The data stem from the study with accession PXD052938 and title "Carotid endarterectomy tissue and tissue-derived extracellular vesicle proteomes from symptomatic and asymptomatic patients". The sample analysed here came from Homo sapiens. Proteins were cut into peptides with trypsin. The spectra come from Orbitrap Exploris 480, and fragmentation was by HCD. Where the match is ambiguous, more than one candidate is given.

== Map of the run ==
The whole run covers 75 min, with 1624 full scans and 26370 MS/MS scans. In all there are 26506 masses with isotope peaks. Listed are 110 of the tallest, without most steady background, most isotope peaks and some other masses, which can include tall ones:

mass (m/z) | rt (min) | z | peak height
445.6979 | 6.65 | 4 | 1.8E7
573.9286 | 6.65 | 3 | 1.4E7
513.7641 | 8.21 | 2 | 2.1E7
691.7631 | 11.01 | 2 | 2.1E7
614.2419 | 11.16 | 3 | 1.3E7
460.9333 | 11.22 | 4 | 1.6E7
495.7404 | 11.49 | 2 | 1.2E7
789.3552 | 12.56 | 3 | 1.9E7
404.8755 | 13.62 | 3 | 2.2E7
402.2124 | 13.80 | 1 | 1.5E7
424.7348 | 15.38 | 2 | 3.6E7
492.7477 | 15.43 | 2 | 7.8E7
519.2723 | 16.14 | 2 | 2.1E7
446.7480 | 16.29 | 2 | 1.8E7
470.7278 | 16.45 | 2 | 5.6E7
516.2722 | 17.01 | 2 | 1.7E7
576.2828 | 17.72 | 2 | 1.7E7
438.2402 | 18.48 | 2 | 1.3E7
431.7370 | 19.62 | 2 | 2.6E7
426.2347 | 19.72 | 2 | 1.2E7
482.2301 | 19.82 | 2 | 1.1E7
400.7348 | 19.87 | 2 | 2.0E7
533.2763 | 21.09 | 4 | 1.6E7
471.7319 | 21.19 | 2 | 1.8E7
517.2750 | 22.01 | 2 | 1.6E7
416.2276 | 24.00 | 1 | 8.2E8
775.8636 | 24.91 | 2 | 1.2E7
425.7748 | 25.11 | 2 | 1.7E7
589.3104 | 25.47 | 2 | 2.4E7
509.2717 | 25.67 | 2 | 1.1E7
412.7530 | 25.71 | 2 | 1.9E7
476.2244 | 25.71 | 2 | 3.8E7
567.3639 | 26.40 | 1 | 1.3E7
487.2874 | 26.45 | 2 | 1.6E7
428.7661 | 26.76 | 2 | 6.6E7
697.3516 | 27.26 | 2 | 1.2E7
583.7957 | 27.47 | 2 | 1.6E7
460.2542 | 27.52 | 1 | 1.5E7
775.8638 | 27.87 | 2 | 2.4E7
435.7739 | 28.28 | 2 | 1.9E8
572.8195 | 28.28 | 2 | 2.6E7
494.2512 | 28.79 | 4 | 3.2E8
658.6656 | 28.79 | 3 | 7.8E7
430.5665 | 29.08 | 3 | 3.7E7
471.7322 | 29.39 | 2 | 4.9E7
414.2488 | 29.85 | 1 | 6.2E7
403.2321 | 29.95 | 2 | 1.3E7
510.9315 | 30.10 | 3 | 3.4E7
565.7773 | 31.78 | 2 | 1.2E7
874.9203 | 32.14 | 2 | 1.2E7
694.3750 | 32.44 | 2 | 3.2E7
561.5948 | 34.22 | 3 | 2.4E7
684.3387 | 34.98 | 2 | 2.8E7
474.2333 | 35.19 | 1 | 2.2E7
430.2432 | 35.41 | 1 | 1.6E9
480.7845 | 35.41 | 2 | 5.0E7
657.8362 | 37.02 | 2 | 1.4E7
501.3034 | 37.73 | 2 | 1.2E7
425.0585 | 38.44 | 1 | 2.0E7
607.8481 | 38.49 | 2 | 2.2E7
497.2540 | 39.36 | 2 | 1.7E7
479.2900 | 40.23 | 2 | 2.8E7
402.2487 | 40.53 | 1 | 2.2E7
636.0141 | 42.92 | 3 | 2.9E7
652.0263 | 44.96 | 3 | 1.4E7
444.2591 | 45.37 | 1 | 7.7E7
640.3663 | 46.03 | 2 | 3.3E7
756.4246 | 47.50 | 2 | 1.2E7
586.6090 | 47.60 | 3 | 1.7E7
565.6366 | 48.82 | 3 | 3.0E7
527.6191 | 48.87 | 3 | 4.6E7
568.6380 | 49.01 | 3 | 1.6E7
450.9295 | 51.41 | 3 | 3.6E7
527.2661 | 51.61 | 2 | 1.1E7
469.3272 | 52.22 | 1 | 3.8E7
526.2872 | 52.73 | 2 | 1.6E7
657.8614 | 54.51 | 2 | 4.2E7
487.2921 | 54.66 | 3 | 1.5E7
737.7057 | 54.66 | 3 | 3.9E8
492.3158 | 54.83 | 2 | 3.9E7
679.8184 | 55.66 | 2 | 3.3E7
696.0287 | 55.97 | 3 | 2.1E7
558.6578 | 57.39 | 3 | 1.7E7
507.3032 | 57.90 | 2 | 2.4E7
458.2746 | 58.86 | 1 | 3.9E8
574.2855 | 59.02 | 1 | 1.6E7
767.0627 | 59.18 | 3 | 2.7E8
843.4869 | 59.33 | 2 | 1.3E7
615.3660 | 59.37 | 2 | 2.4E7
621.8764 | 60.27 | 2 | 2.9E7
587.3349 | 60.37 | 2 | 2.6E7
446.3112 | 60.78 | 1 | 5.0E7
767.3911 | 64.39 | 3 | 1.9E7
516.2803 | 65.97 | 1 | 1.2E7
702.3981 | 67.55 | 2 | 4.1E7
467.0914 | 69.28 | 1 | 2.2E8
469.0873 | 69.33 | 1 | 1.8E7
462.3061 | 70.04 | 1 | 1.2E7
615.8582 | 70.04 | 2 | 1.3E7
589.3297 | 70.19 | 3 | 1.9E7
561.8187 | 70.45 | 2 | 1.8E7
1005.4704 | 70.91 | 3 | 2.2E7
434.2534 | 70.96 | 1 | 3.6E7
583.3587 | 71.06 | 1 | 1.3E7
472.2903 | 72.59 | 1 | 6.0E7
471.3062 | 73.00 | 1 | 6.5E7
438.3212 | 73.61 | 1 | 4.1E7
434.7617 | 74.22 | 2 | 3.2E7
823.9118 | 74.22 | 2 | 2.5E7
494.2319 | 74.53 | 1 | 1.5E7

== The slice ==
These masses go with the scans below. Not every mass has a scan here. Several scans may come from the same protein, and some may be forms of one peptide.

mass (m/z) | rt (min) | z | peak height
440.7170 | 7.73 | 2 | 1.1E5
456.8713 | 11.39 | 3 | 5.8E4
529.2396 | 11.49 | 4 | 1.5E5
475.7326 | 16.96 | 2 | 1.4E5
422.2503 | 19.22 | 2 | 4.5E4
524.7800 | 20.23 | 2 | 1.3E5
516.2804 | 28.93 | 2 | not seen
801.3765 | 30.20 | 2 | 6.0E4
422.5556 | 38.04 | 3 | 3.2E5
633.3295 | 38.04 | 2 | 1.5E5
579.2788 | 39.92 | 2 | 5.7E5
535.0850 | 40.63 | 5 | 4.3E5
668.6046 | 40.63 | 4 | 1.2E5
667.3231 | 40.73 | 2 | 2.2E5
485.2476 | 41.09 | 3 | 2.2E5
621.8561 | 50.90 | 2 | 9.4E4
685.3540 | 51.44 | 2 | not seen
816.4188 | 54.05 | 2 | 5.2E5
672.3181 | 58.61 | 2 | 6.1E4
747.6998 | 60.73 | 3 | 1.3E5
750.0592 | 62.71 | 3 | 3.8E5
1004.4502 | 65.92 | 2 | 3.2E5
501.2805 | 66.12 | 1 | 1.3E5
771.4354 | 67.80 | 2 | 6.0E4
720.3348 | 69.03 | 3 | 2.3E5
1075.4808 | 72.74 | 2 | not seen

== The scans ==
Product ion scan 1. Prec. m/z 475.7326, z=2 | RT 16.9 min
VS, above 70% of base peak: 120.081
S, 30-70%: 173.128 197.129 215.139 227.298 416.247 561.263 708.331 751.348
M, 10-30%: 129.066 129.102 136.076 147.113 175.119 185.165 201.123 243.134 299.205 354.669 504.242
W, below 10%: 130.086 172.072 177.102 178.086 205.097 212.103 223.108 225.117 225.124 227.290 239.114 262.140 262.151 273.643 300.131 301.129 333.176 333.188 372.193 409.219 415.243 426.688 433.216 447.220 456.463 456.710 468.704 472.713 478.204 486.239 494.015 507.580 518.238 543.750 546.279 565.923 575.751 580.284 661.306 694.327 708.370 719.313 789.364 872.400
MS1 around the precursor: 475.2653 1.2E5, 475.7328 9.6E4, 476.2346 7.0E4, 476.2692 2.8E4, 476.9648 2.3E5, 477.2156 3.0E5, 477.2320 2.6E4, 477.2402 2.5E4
Marked peaks:
y1 +K 147.113
y2 +D 262.140
y3 +A 333.176
y6 +GGN 561.263
y7 +F 708.331
y7^2 354.669
b2 +EI 243.134
b4 +FG 447.220
b5 +G 504.242
y1-18 129.102
y1-17 130.086
b2-18 225.124
b3-18 372.193
b5-18 486.239
a2 215.139
int GN 172.072
int FG-28 177.102
int FG 205.097
int GGNA 300.131
imm(F) 120.081
Hits: {"EIFGGNADK": "high"}

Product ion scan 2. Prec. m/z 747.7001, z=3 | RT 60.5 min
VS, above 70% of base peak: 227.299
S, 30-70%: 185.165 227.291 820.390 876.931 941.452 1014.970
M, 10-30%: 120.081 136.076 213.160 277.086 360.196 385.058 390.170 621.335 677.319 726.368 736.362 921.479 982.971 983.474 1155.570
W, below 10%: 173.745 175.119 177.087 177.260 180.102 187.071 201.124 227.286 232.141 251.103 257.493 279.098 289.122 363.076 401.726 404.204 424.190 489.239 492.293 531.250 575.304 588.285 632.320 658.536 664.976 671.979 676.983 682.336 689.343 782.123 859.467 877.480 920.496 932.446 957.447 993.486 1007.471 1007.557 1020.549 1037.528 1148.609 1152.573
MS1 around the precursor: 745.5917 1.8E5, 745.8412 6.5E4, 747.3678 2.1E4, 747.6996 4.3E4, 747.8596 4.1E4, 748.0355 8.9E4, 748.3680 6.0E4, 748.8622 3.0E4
Marked peaks:
y1 +R 175.119
y2 +G 232.141
y4 +FL 492.293
y5 +E 621.335
y6 +D 736.362
y8 +GK 921.479
y9 +V 1020.549
y10 +Q 1148.609
y11^2 +D 632.320
y12^2 +N 689.343
y14^2 +FD 820.390
y15^2 +L 876.931
y16^2 +E 941.452
y17^2 +M[Oxidation] 1014.970
y17^3 676.983
b2 +VI 213.160
b3 +M[Oxidation] 360.196
b4 +E 489.239
y16-18^2 932.446
y17-64^2 982.971
a2 185.165
precursor-64^3 726.368
int M[Oxidation]E 277.086
int IM[Oxidation]E 390.170
imm(F) 120.081
y17^3 M+1 677.319
y17-64^2 M+1 983.474
Hits: {"VIM[Oxidation]ELFDNDQVGKDEFLGR": "high"}

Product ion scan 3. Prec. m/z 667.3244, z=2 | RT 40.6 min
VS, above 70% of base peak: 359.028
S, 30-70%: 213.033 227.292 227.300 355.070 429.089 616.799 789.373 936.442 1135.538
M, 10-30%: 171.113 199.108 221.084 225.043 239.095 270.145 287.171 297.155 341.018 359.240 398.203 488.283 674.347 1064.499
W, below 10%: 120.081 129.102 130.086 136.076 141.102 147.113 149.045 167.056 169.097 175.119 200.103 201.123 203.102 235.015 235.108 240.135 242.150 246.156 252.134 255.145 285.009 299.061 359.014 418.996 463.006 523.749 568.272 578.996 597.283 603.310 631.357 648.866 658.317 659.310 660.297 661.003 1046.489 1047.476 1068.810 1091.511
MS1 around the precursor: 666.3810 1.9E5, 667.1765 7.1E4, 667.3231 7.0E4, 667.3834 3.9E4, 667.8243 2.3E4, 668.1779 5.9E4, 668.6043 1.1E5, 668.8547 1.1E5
Marked peaks:
y2 +RA 246.156
y3 +L 359.240
y4 +E 488.283
y5 +D 603.310
y6 +A 674.347
y7 +D 789.373
y8 +F 936.442
y9 +Q 1064.499
y10 +A 1135.538
y10^2 568.272
y11^2 +P 616.799
b2 +TP 199.108
b3 +A 270.145
b4 +Q 398.203
b6 +FD 660.297
y9-18 1046.489
y9-17 1047.476
y9-18^2 523.749
b3-18 252.134
a2 171.113
a3 242.150
precursor-18^2 658.317
int PAQ 297.155
imm(F) 120.081
Hits: {"TPAQFDADELRA": "high"}

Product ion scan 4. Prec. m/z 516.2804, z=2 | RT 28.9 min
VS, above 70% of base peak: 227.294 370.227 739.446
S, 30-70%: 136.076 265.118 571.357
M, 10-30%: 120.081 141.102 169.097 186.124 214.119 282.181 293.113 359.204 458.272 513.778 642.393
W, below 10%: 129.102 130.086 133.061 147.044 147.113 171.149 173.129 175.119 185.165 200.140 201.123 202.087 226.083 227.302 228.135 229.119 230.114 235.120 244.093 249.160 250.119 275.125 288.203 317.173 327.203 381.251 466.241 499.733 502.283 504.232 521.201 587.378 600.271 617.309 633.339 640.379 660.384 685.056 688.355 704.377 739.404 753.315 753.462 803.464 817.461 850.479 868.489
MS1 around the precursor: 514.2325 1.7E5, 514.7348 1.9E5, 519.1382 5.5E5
Marked peaks:
y1 +R 175.119
y3 +SP 359.204
y4 +V 458.272
y5 +L 571.357
y6 +A 642.393
y7 +P 739.446
y7^2 370.227
y8 +E 868.489
b2 +YE 293.113
y8-18 850.479
a2 265.118
int PA-28 141.102
int PA 169.097
int PAL 282.181
int PALV 381.251
imm(Y) 136.076
Hits: {"YEPALVSPR": "high"}

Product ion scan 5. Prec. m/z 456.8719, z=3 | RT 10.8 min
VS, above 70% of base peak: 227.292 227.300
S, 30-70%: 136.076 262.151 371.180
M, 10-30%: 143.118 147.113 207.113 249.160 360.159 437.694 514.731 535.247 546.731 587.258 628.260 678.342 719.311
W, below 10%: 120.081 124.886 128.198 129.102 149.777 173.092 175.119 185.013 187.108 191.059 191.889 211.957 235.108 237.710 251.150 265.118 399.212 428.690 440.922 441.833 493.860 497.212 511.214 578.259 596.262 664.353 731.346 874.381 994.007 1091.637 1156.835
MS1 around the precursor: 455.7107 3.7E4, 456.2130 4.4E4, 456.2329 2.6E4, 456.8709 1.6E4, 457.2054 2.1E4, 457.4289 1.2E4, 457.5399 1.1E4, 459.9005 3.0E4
Marked peaks:
y1 +R 175.119
y2 +S 262.151
y5 +GTD 535.247
y7 +HW[Oxidation] 874.381
y7^2 437.694
y8^2 +M[Oxidation] 511.214
y9^2 +A 546.731
y10^2 +Y 628.260
y6-18 719.311
y6-18^2 360.159
y7-18^2 428.690
y9-64^2 514.731
y10-64^2 596.262
a2 249.160
imm(Y) 136.076
Hits: {"IYAM[Oxidation]HW[Oxidation]GTDSR": "medium"}

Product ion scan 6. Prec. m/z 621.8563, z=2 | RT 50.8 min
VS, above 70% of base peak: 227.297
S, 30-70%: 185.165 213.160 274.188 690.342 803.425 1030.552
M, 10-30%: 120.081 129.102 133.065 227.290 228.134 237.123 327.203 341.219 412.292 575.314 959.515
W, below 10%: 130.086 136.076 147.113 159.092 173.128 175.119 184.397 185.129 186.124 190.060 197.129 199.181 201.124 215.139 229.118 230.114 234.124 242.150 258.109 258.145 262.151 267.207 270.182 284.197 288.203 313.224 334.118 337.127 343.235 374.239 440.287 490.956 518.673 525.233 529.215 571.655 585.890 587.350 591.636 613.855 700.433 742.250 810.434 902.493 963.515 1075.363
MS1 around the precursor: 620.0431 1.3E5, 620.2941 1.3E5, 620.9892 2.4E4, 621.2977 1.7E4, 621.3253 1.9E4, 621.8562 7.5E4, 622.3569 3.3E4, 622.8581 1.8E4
Marked peaks:
y1 +R 175.119
y2 +V 274.188
y5 +SVD 575.314
y6 +D 690.342
y7 +L 803.425
y8 +V 902.493
y9 +G 959.515
y10 +A 1030.552
b2 +VL 213.160
b3 +A 284.197
b4 +G 341.219
b5 +V 440.287
a2 185.165
a4 313.224
a5 412.292
int LA 185.129
int LD-28 201.124
int AGV 228.134
int LD 229.118
int LAG 242.150
int GVL 270.182
Hits: {"VLAGVLDSVDVR": "high"}

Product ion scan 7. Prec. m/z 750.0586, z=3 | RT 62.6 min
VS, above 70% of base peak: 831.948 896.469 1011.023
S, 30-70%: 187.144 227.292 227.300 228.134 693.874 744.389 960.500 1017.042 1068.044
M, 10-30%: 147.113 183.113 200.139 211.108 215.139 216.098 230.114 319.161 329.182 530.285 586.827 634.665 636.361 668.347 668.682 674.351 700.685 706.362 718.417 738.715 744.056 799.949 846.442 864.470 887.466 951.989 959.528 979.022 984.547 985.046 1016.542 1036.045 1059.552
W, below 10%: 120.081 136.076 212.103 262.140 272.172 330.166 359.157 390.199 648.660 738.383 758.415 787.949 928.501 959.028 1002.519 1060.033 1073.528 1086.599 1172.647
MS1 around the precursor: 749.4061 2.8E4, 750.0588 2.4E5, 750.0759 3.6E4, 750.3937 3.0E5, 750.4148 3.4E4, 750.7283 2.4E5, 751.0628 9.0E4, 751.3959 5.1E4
Marked peaks:
y1 +K 147.113
y2 +D 262.140
y3 +G 319.161
y4 +A 390.199
y8 846.442
y10^2 +GR 530.285
y11 +L 1172.647
y11^2 586.827
y12^2 +V 636.361
y13^2 +D 693.874
y15^2 +YL 831.948
y16^2 +E 896.469
y17^2 +Q 960.500
y18^2 +T 1011.023
y18^3 674.351
y19^2 +N 1068.044
b2 +IN 228.134
b3 +T 329.182
y15-64^2 799.949
y16-64^2 864.470
y16-18^2 887.466
y17-64^2 928.501
y17-17^2 951.989
y18-64^2 979.022
y19-64^2 1036.045
b2-17 211.108
a2 200.139
precursor-18^3 744.056
precursor-17^3 744.389
int TQ-18 212.103
int NT 216.098
int TQ 230.114
int TQE 359.157
imm(Y) 136.076
Hits: {"INTQEYLDVLGRPM[Oxidation]VLAGDK": "high"}

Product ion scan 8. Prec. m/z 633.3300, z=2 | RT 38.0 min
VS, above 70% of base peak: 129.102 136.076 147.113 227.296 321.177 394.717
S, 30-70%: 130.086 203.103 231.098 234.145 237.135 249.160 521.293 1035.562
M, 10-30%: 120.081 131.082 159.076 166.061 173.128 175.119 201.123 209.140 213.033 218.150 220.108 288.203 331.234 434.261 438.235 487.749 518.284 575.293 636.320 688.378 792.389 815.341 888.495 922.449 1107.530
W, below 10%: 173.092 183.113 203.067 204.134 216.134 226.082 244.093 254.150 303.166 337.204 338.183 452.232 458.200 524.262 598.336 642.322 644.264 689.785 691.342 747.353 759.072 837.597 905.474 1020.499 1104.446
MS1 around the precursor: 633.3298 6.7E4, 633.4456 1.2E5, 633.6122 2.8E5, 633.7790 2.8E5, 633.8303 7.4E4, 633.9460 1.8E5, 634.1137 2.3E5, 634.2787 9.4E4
Marked peaks:
y1 +K 147.113
y2 +G 204.134
y4 +YA 438.235
y5 +H 575.293
y6 +I 688.378
y8 +SI 888.495
y9 +F 1035.562
y9^2 518.284
b2 +TE 231.098
y1-18 129.102
y1-17 130.086
a2 203.103
imm(F) 120.081
imm(Y) 136.076
Hits: {"TEFSIIHYAGK": "high"}

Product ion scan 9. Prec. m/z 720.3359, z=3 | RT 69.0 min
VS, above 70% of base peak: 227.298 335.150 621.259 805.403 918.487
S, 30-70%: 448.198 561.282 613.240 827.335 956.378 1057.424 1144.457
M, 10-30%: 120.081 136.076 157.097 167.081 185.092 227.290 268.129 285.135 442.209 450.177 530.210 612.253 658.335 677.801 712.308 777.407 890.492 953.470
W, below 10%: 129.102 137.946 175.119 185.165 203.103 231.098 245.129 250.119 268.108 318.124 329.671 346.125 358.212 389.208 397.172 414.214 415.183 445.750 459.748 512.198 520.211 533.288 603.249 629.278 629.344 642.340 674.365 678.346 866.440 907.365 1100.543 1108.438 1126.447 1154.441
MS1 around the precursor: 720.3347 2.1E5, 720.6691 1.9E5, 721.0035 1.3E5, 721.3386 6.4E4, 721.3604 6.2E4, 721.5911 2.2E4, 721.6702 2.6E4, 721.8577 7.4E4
Marked peaks:
y1 +R 175.119
y2 +C[Carbamidomethyl] 335.150
y3 +D 450.177
y4 +Y 613.240
y5 +V 712.308
y6 +D 827.335
y7 +E 956.378
y8 +T 1057.424
y9 +S 1144.457
y10^2 +P 621.259
y11^2 +L 677.801
b2 +FH 285.135
b3 +Y 448.198
b4 +L 561.282
b5 +P 658.335
b5^2 329.671
b6 +F 805.403
b7 +L 918.487
b7^2 459.748
y2-17 318.124
y8-18^2 520.211
y9-18 1126.447
y10-18^2 612.253
a4 533.288
a6 777.407
a7 890.492
int PS-28 157.097
int PS-18 167.081
int PS 185.092
int TE-28 203.103
int TE 231.098
int PF 245.129
int TED 346.125
int LPF 358.212
int HYL 414.214
int PSTE 415.183
int PSTED 530.210
int PSTEDV 629.278
imm(F) 120.081
imm(Y) 136.076
Hits: {"FHYLPFLPSTEDVYDC[Carbamidomethyl]R": "high"}

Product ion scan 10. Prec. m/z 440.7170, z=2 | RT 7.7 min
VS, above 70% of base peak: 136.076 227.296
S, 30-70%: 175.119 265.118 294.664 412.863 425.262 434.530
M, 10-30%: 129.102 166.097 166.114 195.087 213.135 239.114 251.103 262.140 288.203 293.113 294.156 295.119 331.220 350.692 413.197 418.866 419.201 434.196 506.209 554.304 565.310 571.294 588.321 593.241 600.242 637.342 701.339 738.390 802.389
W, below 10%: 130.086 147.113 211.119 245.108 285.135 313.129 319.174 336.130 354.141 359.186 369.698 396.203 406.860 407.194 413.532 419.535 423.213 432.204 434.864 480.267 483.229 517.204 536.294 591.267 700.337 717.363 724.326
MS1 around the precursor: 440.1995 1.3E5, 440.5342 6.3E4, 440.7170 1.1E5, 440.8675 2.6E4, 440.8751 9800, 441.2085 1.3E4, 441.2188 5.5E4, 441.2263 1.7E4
Marked peaks:
y1 +R 175.119
y2 +R 331.220
y5 +AGE 588.321
y5^2 294.664
y6 +E 717.363
y6^2 359.186
b2 +YE 293.113
y5-17 571.294
y6-17 700.337
a2 265.118
precursor-17^2 432.204
imm(Y) 136.076
Hits: {"YEAGERR": "fairly high"}

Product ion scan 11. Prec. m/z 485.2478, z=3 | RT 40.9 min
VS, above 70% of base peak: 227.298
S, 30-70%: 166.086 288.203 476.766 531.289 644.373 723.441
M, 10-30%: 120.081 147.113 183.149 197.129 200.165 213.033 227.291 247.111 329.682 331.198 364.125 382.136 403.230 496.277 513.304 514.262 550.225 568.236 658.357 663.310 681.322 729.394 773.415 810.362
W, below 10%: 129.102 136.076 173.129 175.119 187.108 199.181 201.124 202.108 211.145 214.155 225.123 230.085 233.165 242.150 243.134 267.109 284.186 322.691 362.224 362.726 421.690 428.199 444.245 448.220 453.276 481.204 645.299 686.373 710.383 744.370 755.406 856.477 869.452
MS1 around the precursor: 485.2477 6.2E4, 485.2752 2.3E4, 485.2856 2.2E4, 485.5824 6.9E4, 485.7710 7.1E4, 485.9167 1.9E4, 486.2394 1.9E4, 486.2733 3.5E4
Marked peaks:
y1 +R 175.119
y2 +L 288.203
y3 +D 403.230
y4 +Q 531.289
y5 +I 644.373
y5^2 322.691
y6 +E 773.415
b2 +EH 267.109
b3 +D 382.136
b4 +V 481.204
b5 +S 568.236
b6 +L 681.322
b7 +E 810.362
y4-17 514.262
y6-18 755.406
b3-18 364.125
b5-18 550.225
b6-18 663.310
Hits: {"EHDVSLEIQDLR": "high"}

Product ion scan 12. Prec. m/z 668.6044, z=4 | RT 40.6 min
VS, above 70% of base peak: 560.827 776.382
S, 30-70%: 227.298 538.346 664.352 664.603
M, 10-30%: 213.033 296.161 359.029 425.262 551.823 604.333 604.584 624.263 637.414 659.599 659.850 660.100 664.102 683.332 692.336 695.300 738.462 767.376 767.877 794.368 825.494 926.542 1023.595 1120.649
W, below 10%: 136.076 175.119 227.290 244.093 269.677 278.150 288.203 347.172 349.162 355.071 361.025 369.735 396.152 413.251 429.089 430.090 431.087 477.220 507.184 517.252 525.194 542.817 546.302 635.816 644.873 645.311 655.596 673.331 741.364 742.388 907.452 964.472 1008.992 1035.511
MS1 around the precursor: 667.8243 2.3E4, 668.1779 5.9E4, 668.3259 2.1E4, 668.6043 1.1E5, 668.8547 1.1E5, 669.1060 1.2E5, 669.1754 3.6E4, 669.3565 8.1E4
Marked peaks:
y1 +R 175.119
y2 +I 288.203
y3 +H 425.262
y4 +I 538.346
y4^2 269.677
y5 +V 637.414
y6 +T 738.462
y6^2 369.735
y7 +S 825.494
y7^2 413.251
y8 +T 926.542
y9 +P 1023.595
y10 +P 1120.649
y10^2 560.827
y12^2 +PA 644.873
y15^3 +PHN 546.302
b3 +EEH 396.152
b4 +E 525.194
b5 +V 624.263
b6 +A 695.300
b7 +V 794.368
b8 +L 907.452
b9 +G 964.472
b10 +A 1035.511
b13^2 +PHN 692.336
b15^2 +PA 776.382
y10-18^2 551.823
b4-18 507.184
b13-18^2 683.332
b15-18^2 767.376
b20-18^2 1008.992
precursor-18^4 664.102
precursor-17^4 664.352
int PPT-18 278.150
int PPT 296.161
int PHN 349.162
int PHNPA 517.252
precursor-17^4 M+1 664.603
b15-18^2 M+1 767.877
Hits: {"EEHEVAVLGAPHNPAPPTSTVIHIR": "high"}

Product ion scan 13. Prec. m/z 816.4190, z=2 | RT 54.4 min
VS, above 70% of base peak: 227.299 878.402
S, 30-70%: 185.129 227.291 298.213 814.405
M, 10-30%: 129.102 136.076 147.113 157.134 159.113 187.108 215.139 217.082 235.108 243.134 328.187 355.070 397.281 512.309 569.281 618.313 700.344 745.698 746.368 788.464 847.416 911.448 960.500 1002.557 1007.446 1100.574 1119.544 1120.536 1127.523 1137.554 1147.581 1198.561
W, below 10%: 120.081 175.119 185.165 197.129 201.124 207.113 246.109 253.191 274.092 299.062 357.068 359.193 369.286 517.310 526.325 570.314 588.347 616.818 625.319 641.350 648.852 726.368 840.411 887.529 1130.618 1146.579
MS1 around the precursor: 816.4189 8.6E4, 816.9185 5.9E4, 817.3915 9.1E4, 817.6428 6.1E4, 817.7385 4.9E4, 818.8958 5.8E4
Marked peaks:
y1 +R 175.119
y8 878.402
y9 +E 1007.446
y10 +L 1120.536
b2 +AI 185.129
b3 +L 298.213
b4 +V 397.281
b5 +D 512.309
a2 157.134
a4 369.286
int LVD 328.187
Hits: {"AILVDLEP[Oxidation]GTMDSVR": "low", "AILVDLEPGTM[Oxidation]DSVR": "very low"}

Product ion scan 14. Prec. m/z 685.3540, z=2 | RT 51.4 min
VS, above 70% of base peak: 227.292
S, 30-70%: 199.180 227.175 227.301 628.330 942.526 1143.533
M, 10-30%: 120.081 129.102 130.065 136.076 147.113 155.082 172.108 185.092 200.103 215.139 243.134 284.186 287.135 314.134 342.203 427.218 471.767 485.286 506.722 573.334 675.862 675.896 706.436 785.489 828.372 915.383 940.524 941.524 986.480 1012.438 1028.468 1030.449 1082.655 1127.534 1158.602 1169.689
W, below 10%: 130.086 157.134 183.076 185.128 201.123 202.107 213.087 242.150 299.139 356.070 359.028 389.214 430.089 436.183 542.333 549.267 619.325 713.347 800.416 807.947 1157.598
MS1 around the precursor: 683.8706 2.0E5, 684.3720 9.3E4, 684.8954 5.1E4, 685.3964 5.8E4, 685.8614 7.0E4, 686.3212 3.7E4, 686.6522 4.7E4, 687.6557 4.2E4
Marked peaks:
y1 +K 147.113
y6 713.347
y7 +D 828.372
y8 +W[Oxidation] 1030.449
y9 +I 1143.533
b2 +LI 227.175
b4 +IW[Oxidation] 542.333
y1-18 129.102
y1-17 130.086
y8-18 1012.438
y8-18^2 506.722
a2 199.180
imm(Y) 136.076
Hits: {"LIIW[Oxidation]DSYTTNK": "fairly high"}

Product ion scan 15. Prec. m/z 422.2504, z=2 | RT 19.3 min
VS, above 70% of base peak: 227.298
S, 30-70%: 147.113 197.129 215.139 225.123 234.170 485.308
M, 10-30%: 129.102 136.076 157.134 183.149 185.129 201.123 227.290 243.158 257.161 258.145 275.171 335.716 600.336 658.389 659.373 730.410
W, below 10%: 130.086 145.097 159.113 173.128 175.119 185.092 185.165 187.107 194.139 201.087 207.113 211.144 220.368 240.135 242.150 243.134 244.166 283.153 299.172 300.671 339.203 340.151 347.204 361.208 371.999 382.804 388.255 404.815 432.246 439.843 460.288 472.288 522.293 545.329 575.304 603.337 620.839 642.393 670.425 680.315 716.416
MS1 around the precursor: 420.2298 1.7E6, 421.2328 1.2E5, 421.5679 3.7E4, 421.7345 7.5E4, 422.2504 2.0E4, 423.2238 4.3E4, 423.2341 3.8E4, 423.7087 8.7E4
Marked peaks:
y1 +K 147.113
y3 +VD 361.208
y4 +A 432.246
y5 +I 545.329
y6 +N 659.373
y7 +A 730.410
b2 +LA 185.129
b3 +N 299.172
y1-18 129.102
y1-17 130.086
a2 157.134
Hits: {"LANIAVDK": "high"}

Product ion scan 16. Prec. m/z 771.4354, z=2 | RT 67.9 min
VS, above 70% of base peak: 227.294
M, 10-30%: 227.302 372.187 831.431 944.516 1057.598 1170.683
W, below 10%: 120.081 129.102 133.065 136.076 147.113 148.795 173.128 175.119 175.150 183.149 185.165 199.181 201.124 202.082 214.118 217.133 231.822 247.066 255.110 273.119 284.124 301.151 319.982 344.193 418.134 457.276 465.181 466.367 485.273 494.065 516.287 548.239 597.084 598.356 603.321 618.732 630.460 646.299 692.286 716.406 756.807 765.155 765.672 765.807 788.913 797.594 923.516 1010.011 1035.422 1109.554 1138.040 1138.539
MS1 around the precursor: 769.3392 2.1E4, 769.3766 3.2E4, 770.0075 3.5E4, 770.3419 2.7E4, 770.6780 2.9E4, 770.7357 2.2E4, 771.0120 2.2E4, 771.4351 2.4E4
Marked peaks:
y1 +R 175.119
y5 516.287
y6 +S 603.321
y7 +L 716.406
y8 +D 831.431
y9 +L 944.516
y10 +L 1057.598
y11 +I 1170.683
b3 +ASN 273.119
b4 +V 372.187
b5 +I 485.273
b6 +L 598.356
b3-18 255.110
a4 344.193
a5 457.276
int SNV 301.151
Hits: {"ASNVILLDLSGNGLR": "high"}

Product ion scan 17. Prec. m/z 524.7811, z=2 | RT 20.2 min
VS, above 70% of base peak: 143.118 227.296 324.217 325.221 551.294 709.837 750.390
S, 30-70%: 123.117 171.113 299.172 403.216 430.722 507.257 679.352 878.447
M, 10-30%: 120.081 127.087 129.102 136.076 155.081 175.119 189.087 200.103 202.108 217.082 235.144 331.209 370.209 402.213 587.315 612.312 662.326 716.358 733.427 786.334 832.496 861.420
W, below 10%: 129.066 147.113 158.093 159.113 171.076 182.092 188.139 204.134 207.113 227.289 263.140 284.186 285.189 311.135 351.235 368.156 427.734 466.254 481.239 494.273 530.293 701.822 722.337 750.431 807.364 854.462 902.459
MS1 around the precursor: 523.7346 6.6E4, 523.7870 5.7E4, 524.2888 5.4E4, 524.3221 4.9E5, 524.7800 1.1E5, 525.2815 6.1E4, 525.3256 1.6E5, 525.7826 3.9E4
Marked peaks:
y1 +R 175.119
y3 +GV 331.209
y4 +Y 494.273
y5 +G 551.294
y6 +Q 679.352
y7 +A 750.390
y8 +Q 878.447
b2 +GL 171.113
b3 +Q 299.172
b4 +A 370.209
y1-17 158.093
y6-17 662.326
y8-17 861.420
b5-17 481.239
a2 143.118
imm(Y) 136.076
Hits: {"GLQAQGYGVR": "high"}

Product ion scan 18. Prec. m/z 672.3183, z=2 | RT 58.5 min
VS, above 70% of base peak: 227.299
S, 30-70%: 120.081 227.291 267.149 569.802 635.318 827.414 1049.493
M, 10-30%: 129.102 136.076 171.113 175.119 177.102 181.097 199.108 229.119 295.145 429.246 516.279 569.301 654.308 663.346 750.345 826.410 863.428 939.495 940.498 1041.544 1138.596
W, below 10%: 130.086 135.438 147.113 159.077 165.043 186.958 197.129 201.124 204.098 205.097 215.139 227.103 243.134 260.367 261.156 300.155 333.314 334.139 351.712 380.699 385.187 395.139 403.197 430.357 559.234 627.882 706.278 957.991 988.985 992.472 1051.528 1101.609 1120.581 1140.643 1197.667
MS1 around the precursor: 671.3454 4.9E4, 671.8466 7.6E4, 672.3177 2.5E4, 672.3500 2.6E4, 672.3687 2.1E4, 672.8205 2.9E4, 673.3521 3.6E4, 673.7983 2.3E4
Marked peaks:
y1 +R 175.119
y5 635.318
y6 +D 750.345
y7 +I 863.428
y8 +E 992.472
y9 +G 1049.493
b2 +FF 295.145
a2 267.149
int GEI 300.155
int FGE 334.139
imm(F) 120.081
Hits: {"FFGEIDPSLM[Dioxidation]R": "fairly high"}

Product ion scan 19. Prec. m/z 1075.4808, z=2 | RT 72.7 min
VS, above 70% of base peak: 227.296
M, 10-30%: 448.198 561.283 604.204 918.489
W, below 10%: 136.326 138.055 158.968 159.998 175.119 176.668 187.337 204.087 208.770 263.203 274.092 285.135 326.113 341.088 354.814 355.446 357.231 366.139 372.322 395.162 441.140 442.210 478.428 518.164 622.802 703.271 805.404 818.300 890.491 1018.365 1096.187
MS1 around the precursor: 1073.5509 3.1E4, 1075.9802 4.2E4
Relative to scan 9, the neutral mass is about 9.04 Da lighter. Recurring here: scan 9's b2, b3, b4, b6, b7 and y1. Moved by the same mass: that scan's y2 to 326.113, y3 to 441.140, y4 to 604.204, y5 to 703.271, y6 to 818.300.
Marked peaks:
y1 +R 175.119
y2 +C[Trioxidation] 326.113
y3 +D 441.140
y4 +Y 604.204
y5 +V 703.271
y6 +D 818.300
b2 +FH 285.135
b3 +Y 448.198
b4 +L 561.283
b6 +PF 805.404
b7 +L 918.489
a7 890.491
Hits: {"FHYLPFLPSTEDVYDC[Trioxidation]R": "fairly high"}

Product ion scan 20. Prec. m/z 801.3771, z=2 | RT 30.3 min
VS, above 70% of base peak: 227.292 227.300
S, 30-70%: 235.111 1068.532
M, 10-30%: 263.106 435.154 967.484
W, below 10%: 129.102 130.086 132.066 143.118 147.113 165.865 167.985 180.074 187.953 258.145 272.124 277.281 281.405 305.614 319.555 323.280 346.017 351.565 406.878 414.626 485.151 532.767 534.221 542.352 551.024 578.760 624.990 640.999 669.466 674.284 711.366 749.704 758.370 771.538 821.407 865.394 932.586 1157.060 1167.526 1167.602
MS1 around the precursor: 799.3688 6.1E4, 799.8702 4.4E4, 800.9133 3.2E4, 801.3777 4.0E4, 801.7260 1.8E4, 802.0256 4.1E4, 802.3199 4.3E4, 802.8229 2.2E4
Marked peaks:
y1 +K 147.113
y7 711.366
y10 +GAQ 967.484
y11 +T 1068.532
y12 +V 1167.602
b2 +M[Dioxidation]V 263.106
b4 +GD 435.154
b5 +V 534.221
y1-18 129.102
y1-17 130.086
b7-18 674.284
a2 235.111
int VTG 258.145
int VGD 272.124
Hits: {"M[Dioxidation]VGDVTGAQAYASTAK": "low"}

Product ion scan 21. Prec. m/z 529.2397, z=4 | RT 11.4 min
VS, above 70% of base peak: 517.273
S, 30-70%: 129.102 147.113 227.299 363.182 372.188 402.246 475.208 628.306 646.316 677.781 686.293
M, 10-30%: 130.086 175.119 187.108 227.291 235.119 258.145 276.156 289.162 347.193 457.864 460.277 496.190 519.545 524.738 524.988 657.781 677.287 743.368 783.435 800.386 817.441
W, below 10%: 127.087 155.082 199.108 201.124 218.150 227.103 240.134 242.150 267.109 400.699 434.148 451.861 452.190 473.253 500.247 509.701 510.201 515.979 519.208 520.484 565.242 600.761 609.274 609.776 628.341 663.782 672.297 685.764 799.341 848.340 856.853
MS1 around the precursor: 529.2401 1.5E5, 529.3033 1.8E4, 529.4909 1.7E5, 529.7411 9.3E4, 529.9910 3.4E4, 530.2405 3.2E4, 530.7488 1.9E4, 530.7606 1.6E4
Marked peaks: nothing assigned
Hits: no reliable match

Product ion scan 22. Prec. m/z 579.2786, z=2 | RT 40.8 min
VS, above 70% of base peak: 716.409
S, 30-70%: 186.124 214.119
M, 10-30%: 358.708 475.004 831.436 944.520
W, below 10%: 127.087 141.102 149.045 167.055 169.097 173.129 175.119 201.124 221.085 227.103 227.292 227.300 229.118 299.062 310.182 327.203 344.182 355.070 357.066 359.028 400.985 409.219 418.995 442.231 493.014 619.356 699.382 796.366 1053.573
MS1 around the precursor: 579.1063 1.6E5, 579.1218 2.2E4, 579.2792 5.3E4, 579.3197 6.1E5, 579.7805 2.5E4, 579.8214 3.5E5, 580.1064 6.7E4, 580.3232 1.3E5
Marked peaks:
y3 +PEV 344.182
b2 +SL 201.124
y2-18 229.118
b7-18 796.366
a2 173.129
Hits: {"SLM[Oxidation]DHTIPEV": "very low"}

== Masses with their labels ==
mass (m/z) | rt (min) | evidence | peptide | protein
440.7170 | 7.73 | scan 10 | YEAGERR | ANXA1
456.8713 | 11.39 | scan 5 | IYAM[Oxidation]HW[Oxidation]GTDSR (uncertain) | GNB2 (or a close relative), if the peptide is right
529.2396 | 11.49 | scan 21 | unassigned | -
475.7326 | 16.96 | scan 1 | EIFGGNADK | MYOF
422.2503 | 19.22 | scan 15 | LANIAVDK | HLA-DRA
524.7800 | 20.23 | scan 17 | GLQAQGYGVR | TNFSF13 (or a close relative)
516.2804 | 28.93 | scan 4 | YEPALVSPR | HAPLN3
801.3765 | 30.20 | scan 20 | M[Dioxidation]VGDVTGAQAYASTAK (only a guess) | IFITM3 (or a close relative), if the peptide is right
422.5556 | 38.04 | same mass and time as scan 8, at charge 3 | TEFSIIHYAGK | MYH11
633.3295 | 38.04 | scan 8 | TEFSIIHYAGK | MYH11
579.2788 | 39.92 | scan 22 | SLM[Oxidation]DHTIPEV (only a guess) | SDCBP, if the peptide is right
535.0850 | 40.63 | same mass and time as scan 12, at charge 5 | EEHEVAVLGAPHNPAPPTSTVIHIR | IFITM3
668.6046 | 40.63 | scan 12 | EEHEVAVLGAPHNPAPPTSTVIHIR | IFITM3
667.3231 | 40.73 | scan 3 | TPAQFDADELRA | ANXA1
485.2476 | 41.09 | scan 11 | EHDVSLEIQDLR | HAPLN3
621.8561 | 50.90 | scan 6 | VLAGVLDSVDVR | CHST14
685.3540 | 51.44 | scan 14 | LIIW[Oxidation]DSYTTNK | GNB2 (or a close relative)
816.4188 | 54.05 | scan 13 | AILVDLEP[Oxidation]GTMDSVR (only a guess) | TUBB (or a close relative), if the peptide is right
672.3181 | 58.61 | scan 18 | FFGEIDPSLM[Dioxidation]R | CACNA2D1
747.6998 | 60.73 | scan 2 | VIM[Oxidation]ELFDNDQVGKDEFLGR | MYOF
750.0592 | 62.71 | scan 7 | INTQEYLDVLGRPM[Oxidation]VLAGDK | CACNA2D1
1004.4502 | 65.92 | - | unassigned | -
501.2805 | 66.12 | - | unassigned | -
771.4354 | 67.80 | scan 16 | ASNVILLDLSGNGLR | LRRC25
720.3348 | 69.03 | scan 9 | FHYLPFLPSTEDVYDC[Carbamidomethyl]R | HLA-DRA
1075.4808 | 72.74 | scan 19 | FHYLPFLPSTEDVYDC[Trioxidation]R | HLA-DRA

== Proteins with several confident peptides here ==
- Scans 1 and 2: 2 peptides of Myoferlin (MYOF, Q9NZM1). These scans cover residues 383-391 and 1211-1229 of its 2061 residues.
- Scans 3 and 10: 2 peptides of Annexin A1 (ANXA1, P04083). These scans cover residues 114-125 and 207-213 of its 346 residues.
- Scans 4 and 11: 2 peptides of Hyaluronan and proteoglycan link protein 3 (HAPLN3, Q96S86). These scans cover residues 74-82 and 126-137 of its 360 residues.
- Scans 7 and 18: 2 peptides of Voltage-dependent calcium channel subunit alpha-2/delta-1 (CACNA2D1, P54289). These scans cover residues 421-440 and 874-884 of its 1103 residues.
- Scans 9, 15 and 19: 2 peptides of HLA class II histocompatibility antigen, DR alpha chain (HLA-DRA, P01903). These scans cover residues 85-92 and 173-189 of its 254 residues.